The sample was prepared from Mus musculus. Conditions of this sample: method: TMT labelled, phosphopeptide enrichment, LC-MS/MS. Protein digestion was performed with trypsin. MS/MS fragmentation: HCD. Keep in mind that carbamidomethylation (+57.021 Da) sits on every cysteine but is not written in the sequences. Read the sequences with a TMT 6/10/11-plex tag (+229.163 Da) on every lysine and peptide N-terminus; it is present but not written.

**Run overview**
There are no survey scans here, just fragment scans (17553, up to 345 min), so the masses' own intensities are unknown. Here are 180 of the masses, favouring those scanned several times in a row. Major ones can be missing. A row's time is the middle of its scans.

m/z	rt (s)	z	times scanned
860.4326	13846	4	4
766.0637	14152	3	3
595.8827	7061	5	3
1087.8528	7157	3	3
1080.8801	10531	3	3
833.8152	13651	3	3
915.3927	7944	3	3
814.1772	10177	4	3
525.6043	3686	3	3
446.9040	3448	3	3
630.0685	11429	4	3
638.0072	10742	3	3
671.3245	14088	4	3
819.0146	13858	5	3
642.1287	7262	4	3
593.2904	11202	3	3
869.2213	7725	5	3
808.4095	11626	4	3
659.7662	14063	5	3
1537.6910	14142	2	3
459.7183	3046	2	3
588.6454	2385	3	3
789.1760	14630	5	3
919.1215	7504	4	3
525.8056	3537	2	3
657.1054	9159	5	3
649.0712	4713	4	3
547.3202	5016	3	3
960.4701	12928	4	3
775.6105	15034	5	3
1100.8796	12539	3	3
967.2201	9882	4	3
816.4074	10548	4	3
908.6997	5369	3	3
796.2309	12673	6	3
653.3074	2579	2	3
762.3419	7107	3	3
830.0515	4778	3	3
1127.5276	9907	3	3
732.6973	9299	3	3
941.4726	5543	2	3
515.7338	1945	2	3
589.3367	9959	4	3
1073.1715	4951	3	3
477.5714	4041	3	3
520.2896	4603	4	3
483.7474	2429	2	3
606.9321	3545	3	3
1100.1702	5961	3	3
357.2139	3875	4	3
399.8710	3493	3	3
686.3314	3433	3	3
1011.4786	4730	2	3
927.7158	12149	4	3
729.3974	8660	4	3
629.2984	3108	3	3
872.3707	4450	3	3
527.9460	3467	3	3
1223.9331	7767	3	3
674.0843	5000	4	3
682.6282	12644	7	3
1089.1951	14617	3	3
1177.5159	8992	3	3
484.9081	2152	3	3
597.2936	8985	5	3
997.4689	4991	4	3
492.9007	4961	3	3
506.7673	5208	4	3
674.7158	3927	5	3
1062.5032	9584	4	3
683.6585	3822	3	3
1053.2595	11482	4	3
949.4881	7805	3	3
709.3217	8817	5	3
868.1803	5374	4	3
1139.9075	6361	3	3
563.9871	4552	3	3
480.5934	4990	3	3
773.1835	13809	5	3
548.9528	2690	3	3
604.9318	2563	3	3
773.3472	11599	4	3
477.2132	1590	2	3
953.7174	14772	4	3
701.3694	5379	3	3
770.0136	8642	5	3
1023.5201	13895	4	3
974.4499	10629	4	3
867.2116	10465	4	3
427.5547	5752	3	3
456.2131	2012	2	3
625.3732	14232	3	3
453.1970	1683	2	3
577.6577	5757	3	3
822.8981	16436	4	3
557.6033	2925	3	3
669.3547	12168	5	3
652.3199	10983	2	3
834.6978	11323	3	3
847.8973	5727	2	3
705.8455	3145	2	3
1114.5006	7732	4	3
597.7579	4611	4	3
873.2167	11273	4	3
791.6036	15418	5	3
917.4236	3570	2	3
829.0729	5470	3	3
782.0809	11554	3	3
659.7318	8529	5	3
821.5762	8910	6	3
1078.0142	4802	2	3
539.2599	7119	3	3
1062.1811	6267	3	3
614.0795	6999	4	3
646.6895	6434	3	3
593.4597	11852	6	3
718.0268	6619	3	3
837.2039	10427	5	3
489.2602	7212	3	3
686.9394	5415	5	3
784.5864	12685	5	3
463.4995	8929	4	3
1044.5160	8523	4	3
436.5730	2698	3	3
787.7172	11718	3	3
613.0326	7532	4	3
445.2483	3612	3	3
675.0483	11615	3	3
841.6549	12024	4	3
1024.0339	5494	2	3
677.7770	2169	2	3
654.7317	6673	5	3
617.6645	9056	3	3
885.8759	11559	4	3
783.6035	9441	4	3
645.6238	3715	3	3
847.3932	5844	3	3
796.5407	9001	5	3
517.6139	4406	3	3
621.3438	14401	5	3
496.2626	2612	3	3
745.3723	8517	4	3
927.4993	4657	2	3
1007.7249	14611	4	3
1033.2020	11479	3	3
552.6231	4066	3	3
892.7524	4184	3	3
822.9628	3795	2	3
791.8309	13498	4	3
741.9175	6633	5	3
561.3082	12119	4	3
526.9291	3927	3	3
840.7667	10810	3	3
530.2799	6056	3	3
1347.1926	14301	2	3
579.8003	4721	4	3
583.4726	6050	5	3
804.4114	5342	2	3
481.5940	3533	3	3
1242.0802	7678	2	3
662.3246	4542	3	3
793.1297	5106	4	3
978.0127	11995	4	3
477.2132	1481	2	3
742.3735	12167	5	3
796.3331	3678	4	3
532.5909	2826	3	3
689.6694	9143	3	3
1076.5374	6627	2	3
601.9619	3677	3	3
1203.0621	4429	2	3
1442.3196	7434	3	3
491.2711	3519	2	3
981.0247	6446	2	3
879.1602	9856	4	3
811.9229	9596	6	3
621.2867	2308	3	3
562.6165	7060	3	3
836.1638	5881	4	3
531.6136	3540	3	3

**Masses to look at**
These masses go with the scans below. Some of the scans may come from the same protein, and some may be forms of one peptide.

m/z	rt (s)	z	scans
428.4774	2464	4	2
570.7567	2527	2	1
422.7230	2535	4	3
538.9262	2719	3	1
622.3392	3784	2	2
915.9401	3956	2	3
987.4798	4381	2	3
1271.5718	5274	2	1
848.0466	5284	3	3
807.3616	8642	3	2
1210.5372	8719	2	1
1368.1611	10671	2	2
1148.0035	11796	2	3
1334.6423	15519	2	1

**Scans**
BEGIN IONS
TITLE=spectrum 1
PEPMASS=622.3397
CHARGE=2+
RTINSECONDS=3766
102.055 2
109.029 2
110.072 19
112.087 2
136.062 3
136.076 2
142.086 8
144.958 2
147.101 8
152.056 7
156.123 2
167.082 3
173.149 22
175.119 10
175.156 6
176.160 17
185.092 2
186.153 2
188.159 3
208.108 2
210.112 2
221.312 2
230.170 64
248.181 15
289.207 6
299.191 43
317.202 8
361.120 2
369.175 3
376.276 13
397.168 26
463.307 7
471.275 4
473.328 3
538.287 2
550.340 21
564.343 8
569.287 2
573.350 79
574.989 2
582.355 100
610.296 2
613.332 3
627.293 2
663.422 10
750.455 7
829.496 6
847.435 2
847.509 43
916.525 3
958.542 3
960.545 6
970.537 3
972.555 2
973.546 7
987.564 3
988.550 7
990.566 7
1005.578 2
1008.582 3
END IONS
Marked peaks: 376.28 is y1+ +K; 463.31 is y2+ +S; 550.34 is y3+ +S; 663.42 is y4+ +L; 750.46 is y5+ +S; 847.51 is y6+ +P; 397.17 is b1+ +S[+79.9663]; 829.50 is y6-H2O+; 369.18 is a1+; 573.35 is parent-H3PO4++; 613.33 is parent-H2O++; 230.17 is cleaved tag
Best candidate: S[+79.9663]PSLSSK
Match confidence: very high
Other possibilities: n/a
From: Serine/arginine repetitive matrix protein 1 (Srrm1, Q52KI8) (or a close relative)

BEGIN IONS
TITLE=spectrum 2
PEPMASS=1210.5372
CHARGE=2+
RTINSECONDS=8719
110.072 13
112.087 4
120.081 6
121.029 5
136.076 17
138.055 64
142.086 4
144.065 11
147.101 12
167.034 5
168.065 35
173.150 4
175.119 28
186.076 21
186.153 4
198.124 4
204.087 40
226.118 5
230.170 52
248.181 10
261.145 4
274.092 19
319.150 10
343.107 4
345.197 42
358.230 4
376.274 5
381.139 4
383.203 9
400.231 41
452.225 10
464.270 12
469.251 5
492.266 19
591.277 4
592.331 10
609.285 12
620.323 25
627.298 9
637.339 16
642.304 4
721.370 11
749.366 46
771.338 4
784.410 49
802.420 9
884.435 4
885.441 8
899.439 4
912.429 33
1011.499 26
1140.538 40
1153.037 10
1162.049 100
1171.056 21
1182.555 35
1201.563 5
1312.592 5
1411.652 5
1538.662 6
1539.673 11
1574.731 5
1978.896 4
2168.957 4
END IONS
Marked peaks: 175.12 is y1+ +R; 400.23 is y3+ +PQ; 345.20 is b1+ +D; 492.27 is b2+ +F; 620.32 is b3+ +Q; 749.37 is b4+ +E; 912.43 is b5+ +Y; 1011.50 is b6+ +V; 1140.54 is b7+ +E; 383.20 is y3-NH3+; 469.25 is y4-H3PO4+; 637.34 is y6-H3PO4+; 784.41 is y7-H3PO4+; 899.44 is y8-H3PO4+; 1182.56 is y11-H3PO4+; 464.27 is a2+; 592.33 is a3+; 721.37 is a4+; 884.44 is a5+; 198.12 is internal-PQ-CO; 226.12 is internal-PQ; 112.09 is R-NH3 immonium; 120.08 is F immonium; 136.08 is Y immonium; 230.17 is cleaved tag
Best candidate: DFQEYVEPGEDFPAS[+79.9663]PQR
Match confidence: very high
Other possibilities: n/a
From: Cytoplasmic dynein 1 light intermediate chain 1 (Dync1li1, Q8R1Q8)

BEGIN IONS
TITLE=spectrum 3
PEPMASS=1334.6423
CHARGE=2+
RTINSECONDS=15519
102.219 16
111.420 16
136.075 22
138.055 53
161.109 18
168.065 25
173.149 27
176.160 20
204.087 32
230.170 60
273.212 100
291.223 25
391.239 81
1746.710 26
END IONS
Marked peaks: 230.17 is cleaved tag
Best candidate: TT[+79.9663]QPPAPASQTRILHGS[+79.9663]ETMR
Match confidence: very low
Other possibilities: T[+79.9663]TQPPAPASQTRILHGS[+79.9663]ETMR [very low]; TT[+79.9663]QPPAPAS[+79.9663]QTRILHGSETMR [very low]; T[+79.9663]TQPPAPAS[+79.9663]QTRILHGSETMR [very low]
From: Meis homeobox 3 (Meis3, H3BJ55), if the peptide is right

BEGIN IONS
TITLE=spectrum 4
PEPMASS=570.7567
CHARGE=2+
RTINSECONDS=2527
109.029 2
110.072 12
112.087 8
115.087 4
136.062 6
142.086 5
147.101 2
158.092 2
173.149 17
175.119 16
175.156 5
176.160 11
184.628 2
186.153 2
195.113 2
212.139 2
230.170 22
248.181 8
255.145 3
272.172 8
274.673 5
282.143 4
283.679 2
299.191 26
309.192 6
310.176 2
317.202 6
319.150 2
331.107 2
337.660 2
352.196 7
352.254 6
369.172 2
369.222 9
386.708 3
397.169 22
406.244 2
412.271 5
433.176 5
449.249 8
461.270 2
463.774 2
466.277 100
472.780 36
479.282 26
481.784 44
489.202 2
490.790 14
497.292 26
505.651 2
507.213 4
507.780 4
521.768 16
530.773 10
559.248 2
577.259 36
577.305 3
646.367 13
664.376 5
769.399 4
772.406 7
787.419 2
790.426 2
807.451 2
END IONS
Marked peaks: 175.12 is y1+ +R; 272.17 is y2+ +P; 369.22 is y3+ +P; 466.28 is y4+ +P; 397.17 is b1+ +S[+79.9663]; 158.09 is y1-NH3+; 255.15 is y2-NH3+; 352.20 is y3-NH3+; 449.25 is y4-NH3+; 646.37 is y6-H3PO4+; 577.26 is b3-H3PO4+; 369.17 is a1+; 521.77 is parent-H3PO4++; 112.09 is R-NH3 immonium; 230.17 is cleaved tag
Best candidate: S[+79.9663]PT[+79.9663]PPPR
Match confidence: very high
Other possibilities: n/a
From: Serine/arginine repetitive matrix protein 1 (Srrm1, Q52KI8)

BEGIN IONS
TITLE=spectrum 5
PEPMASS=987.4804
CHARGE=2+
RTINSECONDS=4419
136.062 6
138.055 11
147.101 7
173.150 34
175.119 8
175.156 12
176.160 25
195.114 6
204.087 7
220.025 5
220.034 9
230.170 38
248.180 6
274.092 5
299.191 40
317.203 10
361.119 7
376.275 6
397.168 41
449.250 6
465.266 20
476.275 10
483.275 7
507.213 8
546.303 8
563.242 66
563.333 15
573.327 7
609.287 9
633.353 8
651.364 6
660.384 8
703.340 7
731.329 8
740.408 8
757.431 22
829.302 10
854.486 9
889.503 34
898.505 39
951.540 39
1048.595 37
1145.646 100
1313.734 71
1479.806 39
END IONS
Marked peaks: 175.12 is y1+ +R; 563.33 is y5+; 660.38 is y6+ +P; 757.43 is y7+ +P; 854.49 is y8+ +P; 951.54 is y9+ +P; 476.28 is y9++; 1048.60 is y10+ +P; 1145.65 is y11+ +P; 573.33 is y11++; 1313.73 is y13+ +PA; 397.17 is b1+ +S[+79.9663]; 829.30 is b5+; 449.25 is y4-NH3+; 546.30 is y5-NH3+; 740.41 is y7-NH3+; 1479.81 is y15-H3PO4+; 563.24 is b3-H3PO4+; 731.33 is b5-H3PO4+; 195.11 is internal-PP; 230.17 is cleaved tag
Best candidate: S[+79.9663]PS[+79.9663]PAPPPPPPPPPPR
Match confidence: very high
Other possibilities: n/a
From: Serine/arginine repetitive matrix protein 1 (Srrm1, Q52KI8)

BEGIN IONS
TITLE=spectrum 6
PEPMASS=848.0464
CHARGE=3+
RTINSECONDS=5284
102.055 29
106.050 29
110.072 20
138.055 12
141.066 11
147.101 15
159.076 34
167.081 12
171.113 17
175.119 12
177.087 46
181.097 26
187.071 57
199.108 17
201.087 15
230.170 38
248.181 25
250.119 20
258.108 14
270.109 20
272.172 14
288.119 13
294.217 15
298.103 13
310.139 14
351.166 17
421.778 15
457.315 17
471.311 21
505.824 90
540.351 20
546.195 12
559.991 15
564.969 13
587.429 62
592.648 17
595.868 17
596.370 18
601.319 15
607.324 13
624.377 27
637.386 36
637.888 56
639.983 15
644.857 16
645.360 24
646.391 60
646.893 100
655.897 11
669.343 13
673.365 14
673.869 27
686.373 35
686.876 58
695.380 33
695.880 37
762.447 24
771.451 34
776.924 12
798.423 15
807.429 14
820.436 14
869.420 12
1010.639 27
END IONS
Marked peaks: 106.05 is y1+ +S; 177.09 is y2+ +A; 587.43 is b1+ +K; 294.22 is b1++; 421.78 is b4++ +PAS; 471.31 is b5++ +V; 159.08 is y2-H2O+; 288.12 is y3-H2O+; 1010.64 is b6-H3PO4+; 505.82 is b6-H3PO4++; 644.86 is b8-H3PO4++; 695.38 is b9-H3PO4++; 258.11 is internal-GEA; 102.06 is E immonium; 230.17 is cleaved tag; 645.36 is b8-H3PO4++ 13C; 695.88 is b9-H3PO4++ 13C
Best candidate: KPASVS[+79.9663]PT[+79.9663]TPTS[+79.9663]PTEGEAS
Match confidence: very low
Other possibilities: KPASVS[+79.9663]PTT[+79.9663]PTS[+79.9663]PTEGEAS [very low]
From: Cytoplasmic dynein 1 light intermediate chain 1 (Dync1li1, Q8R1Q8), if the peptide is right

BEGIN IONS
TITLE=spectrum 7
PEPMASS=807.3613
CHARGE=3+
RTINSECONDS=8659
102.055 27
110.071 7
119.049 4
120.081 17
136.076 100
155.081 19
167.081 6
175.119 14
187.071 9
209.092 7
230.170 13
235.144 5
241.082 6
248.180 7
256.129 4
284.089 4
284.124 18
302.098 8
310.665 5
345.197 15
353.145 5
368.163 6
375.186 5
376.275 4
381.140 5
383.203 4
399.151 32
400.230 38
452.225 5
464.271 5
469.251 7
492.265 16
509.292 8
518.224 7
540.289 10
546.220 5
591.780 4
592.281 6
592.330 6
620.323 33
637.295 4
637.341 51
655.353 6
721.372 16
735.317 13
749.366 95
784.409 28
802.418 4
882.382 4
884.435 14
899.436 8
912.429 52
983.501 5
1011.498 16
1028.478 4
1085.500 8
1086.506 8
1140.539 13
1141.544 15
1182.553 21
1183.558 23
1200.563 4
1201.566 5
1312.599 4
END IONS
The same neutral mass as scan 2, in a different charge state. Recurring here: scan 2's b2+, b3+, b4+, b5+, b6+, b7+, y1+ and y3+.
Marked peaks: 175.12 is y1+ +R; 400.23 is y3+ +PQ; 735.32 is y6+ +PAS[+79.9663]; 368.16 is y6++; 882.38 is y7+ +F; 345.20 is b1+ +D; 492.27 is b2+ +F; 620.32 is b3+ +Q; 749.37 is b4+ +E; 912.43 is b5+ +Y; 1011.50 is b6+ +V; 1140.54 is b7+ +E; 383.20 is y3-NH3+; 469.25 is y4-H3PO4+; 540.29 is y5-H3PO4+; 637.34 is y6-H3PO4+; 784.41 is y7-H3PO4+; 899.44 is y8-H3PO4+; 1028.48 is y9-H3PO4+; 1085.50 is y10-H3PO4+; 1182.55 is y11-H3PO4+; 591.78 is y11-H3PO4++; 464.27 is a2+; 592.33 is a3+; 721.37 is a4+; 884.44 is a5+; 983.50 is a6+; 155.08 is internal-PG; 187.07 is internal-GE; 284.09 is internal-GED-H2O; 284.12 is internal-EPG; 302.10 is internal-GED; 399.15 is internal-PGED; 546.22 is internal-PGEDF; 102.06 is E immonium; 120.08 is F immonium; 136.08 is Y immonium; 230.17 is cleaved tag; 592.28 is y11-H3PO4++ 13C; 1086.51 is y10-H3PO4+ 13C; 1141.54 is b7+ 13C; 1183.56 is y11-H3PO4+ 13C
Best candidate: DFQEYVEPGEDFPAS[+79.9663]PQR
Match confidence: very high
Other possibilities: n/a
From: Cytoplasmic dynein 1 light intermediate chain 1 (Dync1li1, Q8R1Q8)

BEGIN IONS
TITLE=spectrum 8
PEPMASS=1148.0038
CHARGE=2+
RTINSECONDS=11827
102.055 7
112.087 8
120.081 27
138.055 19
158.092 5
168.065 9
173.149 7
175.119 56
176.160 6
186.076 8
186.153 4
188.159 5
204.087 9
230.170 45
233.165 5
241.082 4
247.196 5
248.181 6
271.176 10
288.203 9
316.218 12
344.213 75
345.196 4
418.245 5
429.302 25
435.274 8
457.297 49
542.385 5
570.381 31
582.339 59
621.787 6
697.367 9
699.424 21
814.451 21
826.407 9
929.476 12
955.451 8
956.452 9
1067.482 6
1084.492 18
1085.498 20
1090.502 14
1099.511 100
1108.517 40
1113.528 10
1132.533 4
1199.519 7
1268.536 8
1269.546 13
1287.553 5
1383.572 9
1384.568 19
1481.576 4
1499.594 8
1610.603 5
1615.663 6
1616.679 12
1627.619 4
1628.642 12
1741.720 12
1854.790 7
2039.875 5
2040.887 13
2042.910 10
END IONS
Marked peaks: 175.12 is y1+ +R; 288.20 is y2+ +L; 435.27 is y3+ +F; 582.34 is y4+ +F; 697.37 is y5+ +D; 826.41 is y6+ +E; 955.45 is y7+ +E; 1084.49 is y8+ +E; 1199.52 is y9+ +D; 344.21 is b1+ +N; 457.30 is b2+ +L; 570.38 is b3+ +L; 699.42 is b4+ +E; 814.45 is b5+ +D; 929.48 is b6+ +D; 158.09 is y1-NH3+; 271.18 is y2-NH3+; 418.25 is y3-NH3+; 1268.54 is y10-H3PO4+; 1383.57 is y11-H3PO4+; 1113.53 is b8-H3PO4+; 316.22 is a1+; 429.30 is a2+; 542.39 is a3+; 102.06 is E immonium; 112.09 is R-NH3 immonium; 120.08 is F immonium; 230.17 is cleaved tag; 956.45 is y7+ 13C; 1085.50 is y8+ 13C
Best candidate: NLLEDDS[+79.9663]DEEEDFFLR
Match confidence: very high
Other possibilities: n/a
From: Vesicle-associated membrane protein 4 (Vamp4, O70480)

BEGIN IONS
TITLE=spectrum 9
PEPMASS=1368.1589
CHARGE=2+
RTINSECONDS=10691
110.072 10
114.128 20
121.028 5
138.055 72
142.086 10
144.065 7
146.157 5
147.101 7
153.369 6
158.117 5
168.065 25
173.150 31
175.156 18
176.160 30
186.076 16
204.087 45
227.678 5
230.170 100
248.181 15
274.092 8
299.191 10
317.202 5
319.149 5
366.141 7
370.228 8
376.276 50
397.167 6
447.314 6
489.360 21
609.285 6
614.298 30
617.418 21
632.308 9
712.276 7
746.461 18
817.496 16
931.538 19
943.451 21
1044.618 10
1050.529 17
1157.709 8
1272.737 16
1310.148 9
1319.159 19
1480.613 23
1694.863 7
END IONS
Marked peaks: 376.28 is y1+ +K; 489.36 is y2+ +L; 617.42 is y3+ +Q; 746.46 is y4+ +E; 817.50 is y5+ +A; 931.54 is y6+ +N; 1044.62 is y7+ +L; 1157.71 is y8+ +I; 1272.74 is y9+ +D; 397.17 is b1+ +S[+79.9663]; 712.28 is b4+ +AED; 370.23 is b2-H3PO4+; 614.30 is b4-H3PO4+; 943.45 is b7-H3PO4+; 1319.16 is parent-H3PO4++; 230.17 is cleaved tag
Best candidate: S[+79.9663]AEDLTDGSYDDILNAEQLK
Match confidence: very high
Other possibilities: n/a
From: Armadillo repeat-containing protein 10 (Armc10, Q9D0L7)

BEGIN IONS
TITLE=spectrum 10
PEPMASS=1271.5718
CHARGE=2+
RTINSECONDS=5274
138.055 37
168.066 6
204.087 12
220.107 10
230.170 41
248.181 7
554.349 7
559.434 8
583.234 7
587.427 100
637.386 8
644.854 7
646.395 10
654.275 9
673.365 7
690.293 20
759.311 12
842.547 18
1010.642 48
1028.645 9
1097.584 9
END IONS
Marked peaks: 690.29 is y7+; 587.43 is b1+ +K; 842.55 is b4+ +PAS; 759.31 is y8-H3PO4+; 1010.64 is b6-H3PO4+; 559.43 is a1+; 230.17 is cleaved tag
Best candidate: KPASVS[+79.9663]PTT[+79.9663]PTS[+79.9663]PTEGEAS
Match confidence: low
Other possibilities: KPASVS[+79.9663]PT[+79.9663]TPTS[+79.9663]PTEGEAS [very low]; KPASVS[+79.9663]PT[+79.9663]T[+79.9663]PTSPTEGEAS [very low]
From: Cytoplasmic dynein 1 light intermediate chain 1 (Dync1li1, Q8R1Q8), if the peptide is right

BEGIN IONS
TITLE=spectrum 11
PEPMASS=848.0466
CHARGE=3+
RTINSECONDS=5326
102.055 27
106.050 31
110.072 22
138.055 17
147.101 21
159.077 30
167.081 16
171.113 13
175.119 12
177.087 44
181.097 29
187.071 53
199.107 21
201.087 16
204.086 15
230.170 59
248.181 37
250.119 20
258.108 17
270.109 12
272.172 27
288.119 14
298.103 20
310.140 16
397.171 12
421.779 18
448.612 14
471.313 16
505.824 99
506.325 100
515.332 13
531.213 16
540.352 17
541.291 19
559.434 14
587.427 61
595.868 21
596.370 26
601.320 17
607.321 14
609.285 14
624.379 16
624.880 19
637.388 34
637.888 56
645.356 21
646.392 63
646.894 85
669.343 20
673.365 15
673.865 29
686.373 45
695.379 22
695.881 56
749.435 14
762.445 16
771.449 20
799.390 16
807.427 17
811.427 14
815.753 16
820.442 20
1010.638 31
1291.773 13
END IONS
Marked peaks: 106.05 is y1+ +S; 177.09 is y2+ +A; 587.43 is b1+ +K; 421.78 is b4++ +PAS; 471.31 is b5++ +V; 159.08 is y2-H2O+; 288.12 is y3-H2O+; 1010.64 is b6-H3PO4+; 505.82 is b6-H3PO4++; 695.38 is b9-H3PO4++; 559.43 is a1+; 258.11 is internal-GEA; 102.06 is E immonium; 230.17 is cleaved tag; 506.33 is b6-H3PO4++ 13C
Best candidate: KPASVS[+79.9663]PTT[+79.9663]PTS[+79.9663]PTEGEAS
Match confidence: low
Other possibilities: KPASVS[+79.9663]PT[+79.9663]TPTS[+79.9663]PTEGEAS [very low]; KPASVS[+79.9663]PTT[+79.9663]PT[+79.9663]SPTEGEAS [very low]
From: Cytoplasmic dynein 1 light intermediate chain 1 (Dync1li1, Q8R1Q8), if the peptide is right

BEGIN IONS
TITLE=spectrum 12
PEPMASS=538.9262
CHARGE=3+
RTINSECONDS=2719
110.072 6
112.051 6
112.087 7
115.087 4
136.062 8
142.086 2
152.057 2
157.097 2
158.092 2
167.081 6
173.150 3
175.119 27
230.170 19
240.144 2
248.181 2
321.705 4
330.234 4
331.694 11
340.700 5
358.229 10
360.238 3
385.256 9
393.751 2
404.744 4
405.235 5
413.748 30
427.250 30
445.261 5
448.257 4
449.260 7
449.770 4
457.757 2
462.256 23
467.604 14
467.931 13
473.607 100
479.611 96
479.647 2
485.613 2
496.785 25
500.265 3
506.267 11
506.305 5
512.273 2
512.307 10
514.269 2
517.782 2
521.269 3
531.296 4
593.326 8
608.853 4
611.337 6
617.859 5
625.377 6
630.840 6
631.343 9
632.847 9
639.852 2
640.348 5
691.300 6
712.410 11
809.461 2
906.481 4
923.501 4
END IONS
Marked peaks: 175.12 is y1+ +R; 385.26 is y3+ +PI; 321.71 is y5++ +TR; 413.75 is y7++ +PS; 358.23 is b1+ +Q; 158.09 is y1-NH3+; 625.38 is y5-NH3+; 712.41 is y6-NH3+; 809.46 is y7-NH3+; 404.74 is y7-H2O++; 405.24 is y7-NH3++; 448.26 is y8-H3PO4++; 496.79 is y9-H3PO4++; 427.25 is b2-H3PO4+; 691.30 is b4-H3PO4+; 330.23 is a1+; 506.27 is parent-H3PO4+++; 112.09 is R-NH3 immonium; 230.17 is cleaved tag
Best candidate: QS[+79.9663]PS[+79.9663]PSTRPIR
Match confidence: very high
Other possibilities: n/a
From: Serine/arginine repetitive matrix protein 1 (Srrm1, Q52KI8)

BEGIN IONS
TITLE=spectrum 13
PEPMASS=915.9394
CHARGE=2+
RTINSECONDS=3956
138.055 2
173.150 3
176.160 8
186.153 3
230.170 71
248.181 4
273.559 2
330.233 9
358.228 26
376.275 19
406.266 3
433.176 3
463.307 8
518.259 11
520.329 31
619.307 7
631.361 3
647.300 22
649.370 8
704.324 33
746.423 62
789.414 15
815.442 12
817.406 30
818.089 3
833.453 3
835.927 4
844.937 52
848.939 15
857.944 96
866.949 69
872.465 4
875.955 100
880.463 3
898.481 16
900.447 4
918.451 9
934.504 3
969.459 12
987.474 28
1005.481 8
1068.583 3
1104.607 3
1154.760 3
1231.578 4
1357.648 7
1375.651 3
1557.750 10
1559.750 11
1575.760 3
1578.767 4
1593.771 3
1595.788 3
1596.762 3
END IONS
Marked peaks: 376.28 is y1+ +K; 463.31 is y2+ +S; 520.33 is y3+ +G; 649.37 is y4+ +E; 746.42 is y5+ +P; 358.23 is b1+ +Q; 518.26 is b2+ +C; 647.30 is b3+ +E; 704.32 is b4+ +G; 817.41 is b5+ +I; 918.45 is b6+ +T; 631.36 is y4-H2O+; 815.44 is y6-H3PO4+; 900.45 is b6-H2O+; 987.47 is b7-H3PO4+; 330.23 is a1+; 619.31 is a3+; 789.41 is a5+; 866.95 is parent-H3PO4++; 230.17 is cleaved tag
Best candidate: QCEGITS[+79.9663]PEGSK
Match confidence: high
Other possibilities: n/a
From: Protein phosphatase methylesterase 1 (Ppme1, Q8BVQ5)

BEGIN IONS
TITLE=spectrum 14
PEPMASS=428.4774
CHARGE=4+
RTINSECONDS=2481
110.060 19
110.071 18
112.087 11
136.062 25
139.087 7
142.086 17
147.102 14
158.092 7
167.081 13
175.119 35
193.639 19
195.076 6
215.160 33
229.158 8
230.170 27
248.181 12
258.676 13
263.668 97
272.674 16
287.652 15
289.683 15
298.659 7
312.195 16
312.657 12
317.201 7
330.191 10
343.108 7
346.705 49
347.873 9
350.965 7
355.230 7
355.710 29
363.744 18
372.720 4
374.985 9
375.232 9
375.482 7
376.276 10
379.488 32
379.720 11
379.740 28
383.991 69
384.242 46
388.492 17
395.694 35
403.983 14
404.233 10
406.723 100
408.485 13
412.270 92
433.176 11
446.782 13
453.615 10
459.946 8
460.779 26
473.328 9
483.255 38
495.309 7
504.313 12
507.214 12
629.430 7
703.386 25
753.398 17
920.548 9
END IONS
Marked peaks: 175.12 is y1+ +R; 629.43 is y3+ +PK; 363.74 is y4++ +P; 412.27 is y5++ +P; 193.64 is b1++ +R; 229.16 is b2++ +A; 312.66 is b3++ +S[+79.9663]; 158.09 is y1-NH3+; 355.23 is y4-NH3++; 446.78 is y6-H3PO4++; 495.31 is y7-H3PO4++; 263.67 is b3-H3PO4++; 312.20 is b4-H3PO4++; 395.69 is b5-H3PO4++; 403.98 is parent-H3PO4++++; 112.09 is R-NH3 immonium; 230.17 is cleaved tag; 404.23 is parent-H3PO4++++ 13C
Best candidate: RAS[+79.9663]PS[+79.9663]PPPKR
Match confidence: very high
Other possibilities: n/a
From: Serine/arginine repetitive matrix protein 1 (Srrm1, Q52KI8)

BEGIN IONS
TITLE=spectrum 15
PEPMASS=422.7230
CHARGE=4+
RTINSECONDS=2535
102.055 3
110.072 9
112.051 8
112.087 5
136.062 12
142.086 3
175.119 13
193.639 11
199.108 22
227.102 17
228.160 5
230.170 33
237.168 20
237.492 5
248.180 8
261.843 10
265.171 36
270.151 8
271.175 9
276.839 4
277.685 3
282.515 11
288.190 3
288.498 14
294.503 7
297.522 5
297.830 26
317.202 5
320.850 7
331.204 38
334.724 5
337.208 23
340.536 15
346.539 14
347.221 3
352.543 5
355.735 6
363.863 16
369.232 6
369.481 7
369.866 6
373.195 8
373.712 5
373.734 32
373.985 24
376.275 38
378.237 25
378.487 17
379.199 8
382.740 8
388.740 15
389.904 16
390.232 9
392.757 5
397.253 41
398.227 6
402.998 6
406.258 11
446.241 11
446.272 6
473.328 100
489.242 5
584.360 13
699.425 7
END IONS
Marked peaks: 376.28 is y1+ +K; 473.33 is y2+ +P; 237.17 is y2++; 699.43 is y4+ +PE; 193.64 is b1++ +R; 270.15 is b4+++ +VS[+79.9663]R; 584.36 is y3-H2O+; 277.69 is b3-H3PO4++; 355.74 is b4-H3PO4++; 446.24 is b5-H3PO4++; 398.23 is parent-H3PO4++++; 102.06 is E immonium; 112.09 is R-NH3 immonium; 230.17 is cleaved tag
Best candidate: RVS[+79.9663]RT[+79.9663]PEPK
Match confidence: very high
Other possibilities: n/a
From: Serine/arginine repetitive matrix protein 1 (Srrm1, Q52KI8)

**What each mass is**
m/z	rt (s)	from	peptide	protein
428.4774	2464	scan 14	RAS[+79.9663]PS[+79.9663]PPPKR	Srrm1
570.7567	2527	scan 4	S[+79.9663]PT[+79.9663]PPPR	Srrm1
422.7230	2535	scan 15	RVS[+79.9663]RT[+79.9663]PEPK	Srrm1
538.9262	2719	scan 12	QS[+79.9663]PS[+79.9663]PSTRPIR	Srrm1
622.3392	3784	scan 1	S[+79.9663]PSLSSK	Srrm1 (or a close relative)
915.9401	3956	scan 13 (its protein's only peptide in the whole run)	QCEGITS[+79.9663]PEGSK	Ppme1 (rests on one peptide)
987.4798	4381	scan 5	S[+79.9663]PS[+79.9663]PAPPPPPPPPPPR	Srrm1
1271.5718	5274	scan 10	KPASVS[+79.9663]PTT[+79.9663]PTS[+79.9663]PTEGEAS (uncertain)	Dync1li1, if the peptide is right
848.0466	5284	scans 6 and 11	KPASVS[+79.9663]PTT[+79.9663]PTS[+79.9663]PTEGEAS (uncertain)	Dync1li1, if the peptide is right
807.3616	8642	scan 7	DFQEYVEPGEDFPAS[+79.9663]PQR	Dync1li1
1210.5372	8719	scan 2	DFQEYVEPGEDFPAS[+79.9663]PQR	Dync1li1
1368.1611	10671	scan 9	S[+79.9663]AEDLTDGSYDDILNAEQLK	Armc10
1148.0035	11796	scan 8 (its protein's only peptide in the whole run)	NLLEDDS[+79.9663]DEEEDFFLR	Vamp4 (rests on one peptide)
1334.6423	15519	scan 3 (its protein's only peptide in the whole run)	TT[+79.9663]QPPAPASQTRILHGS[+79.9663]ETMR (only a guess)	Meis3, if the peptide is right (rests on one peptide)

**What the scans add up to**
- Scans 1, 4, 5, 12, 14 and 15: 6 peptides of Serine/arginine repetitive matrix protein 1 (Srrm1, Q52KI8). These scans cover residues 572-587, 591-597, 643-652, 672-678 and 730-749 of its 946 residues. 1 of the peptides could also come from a close relative.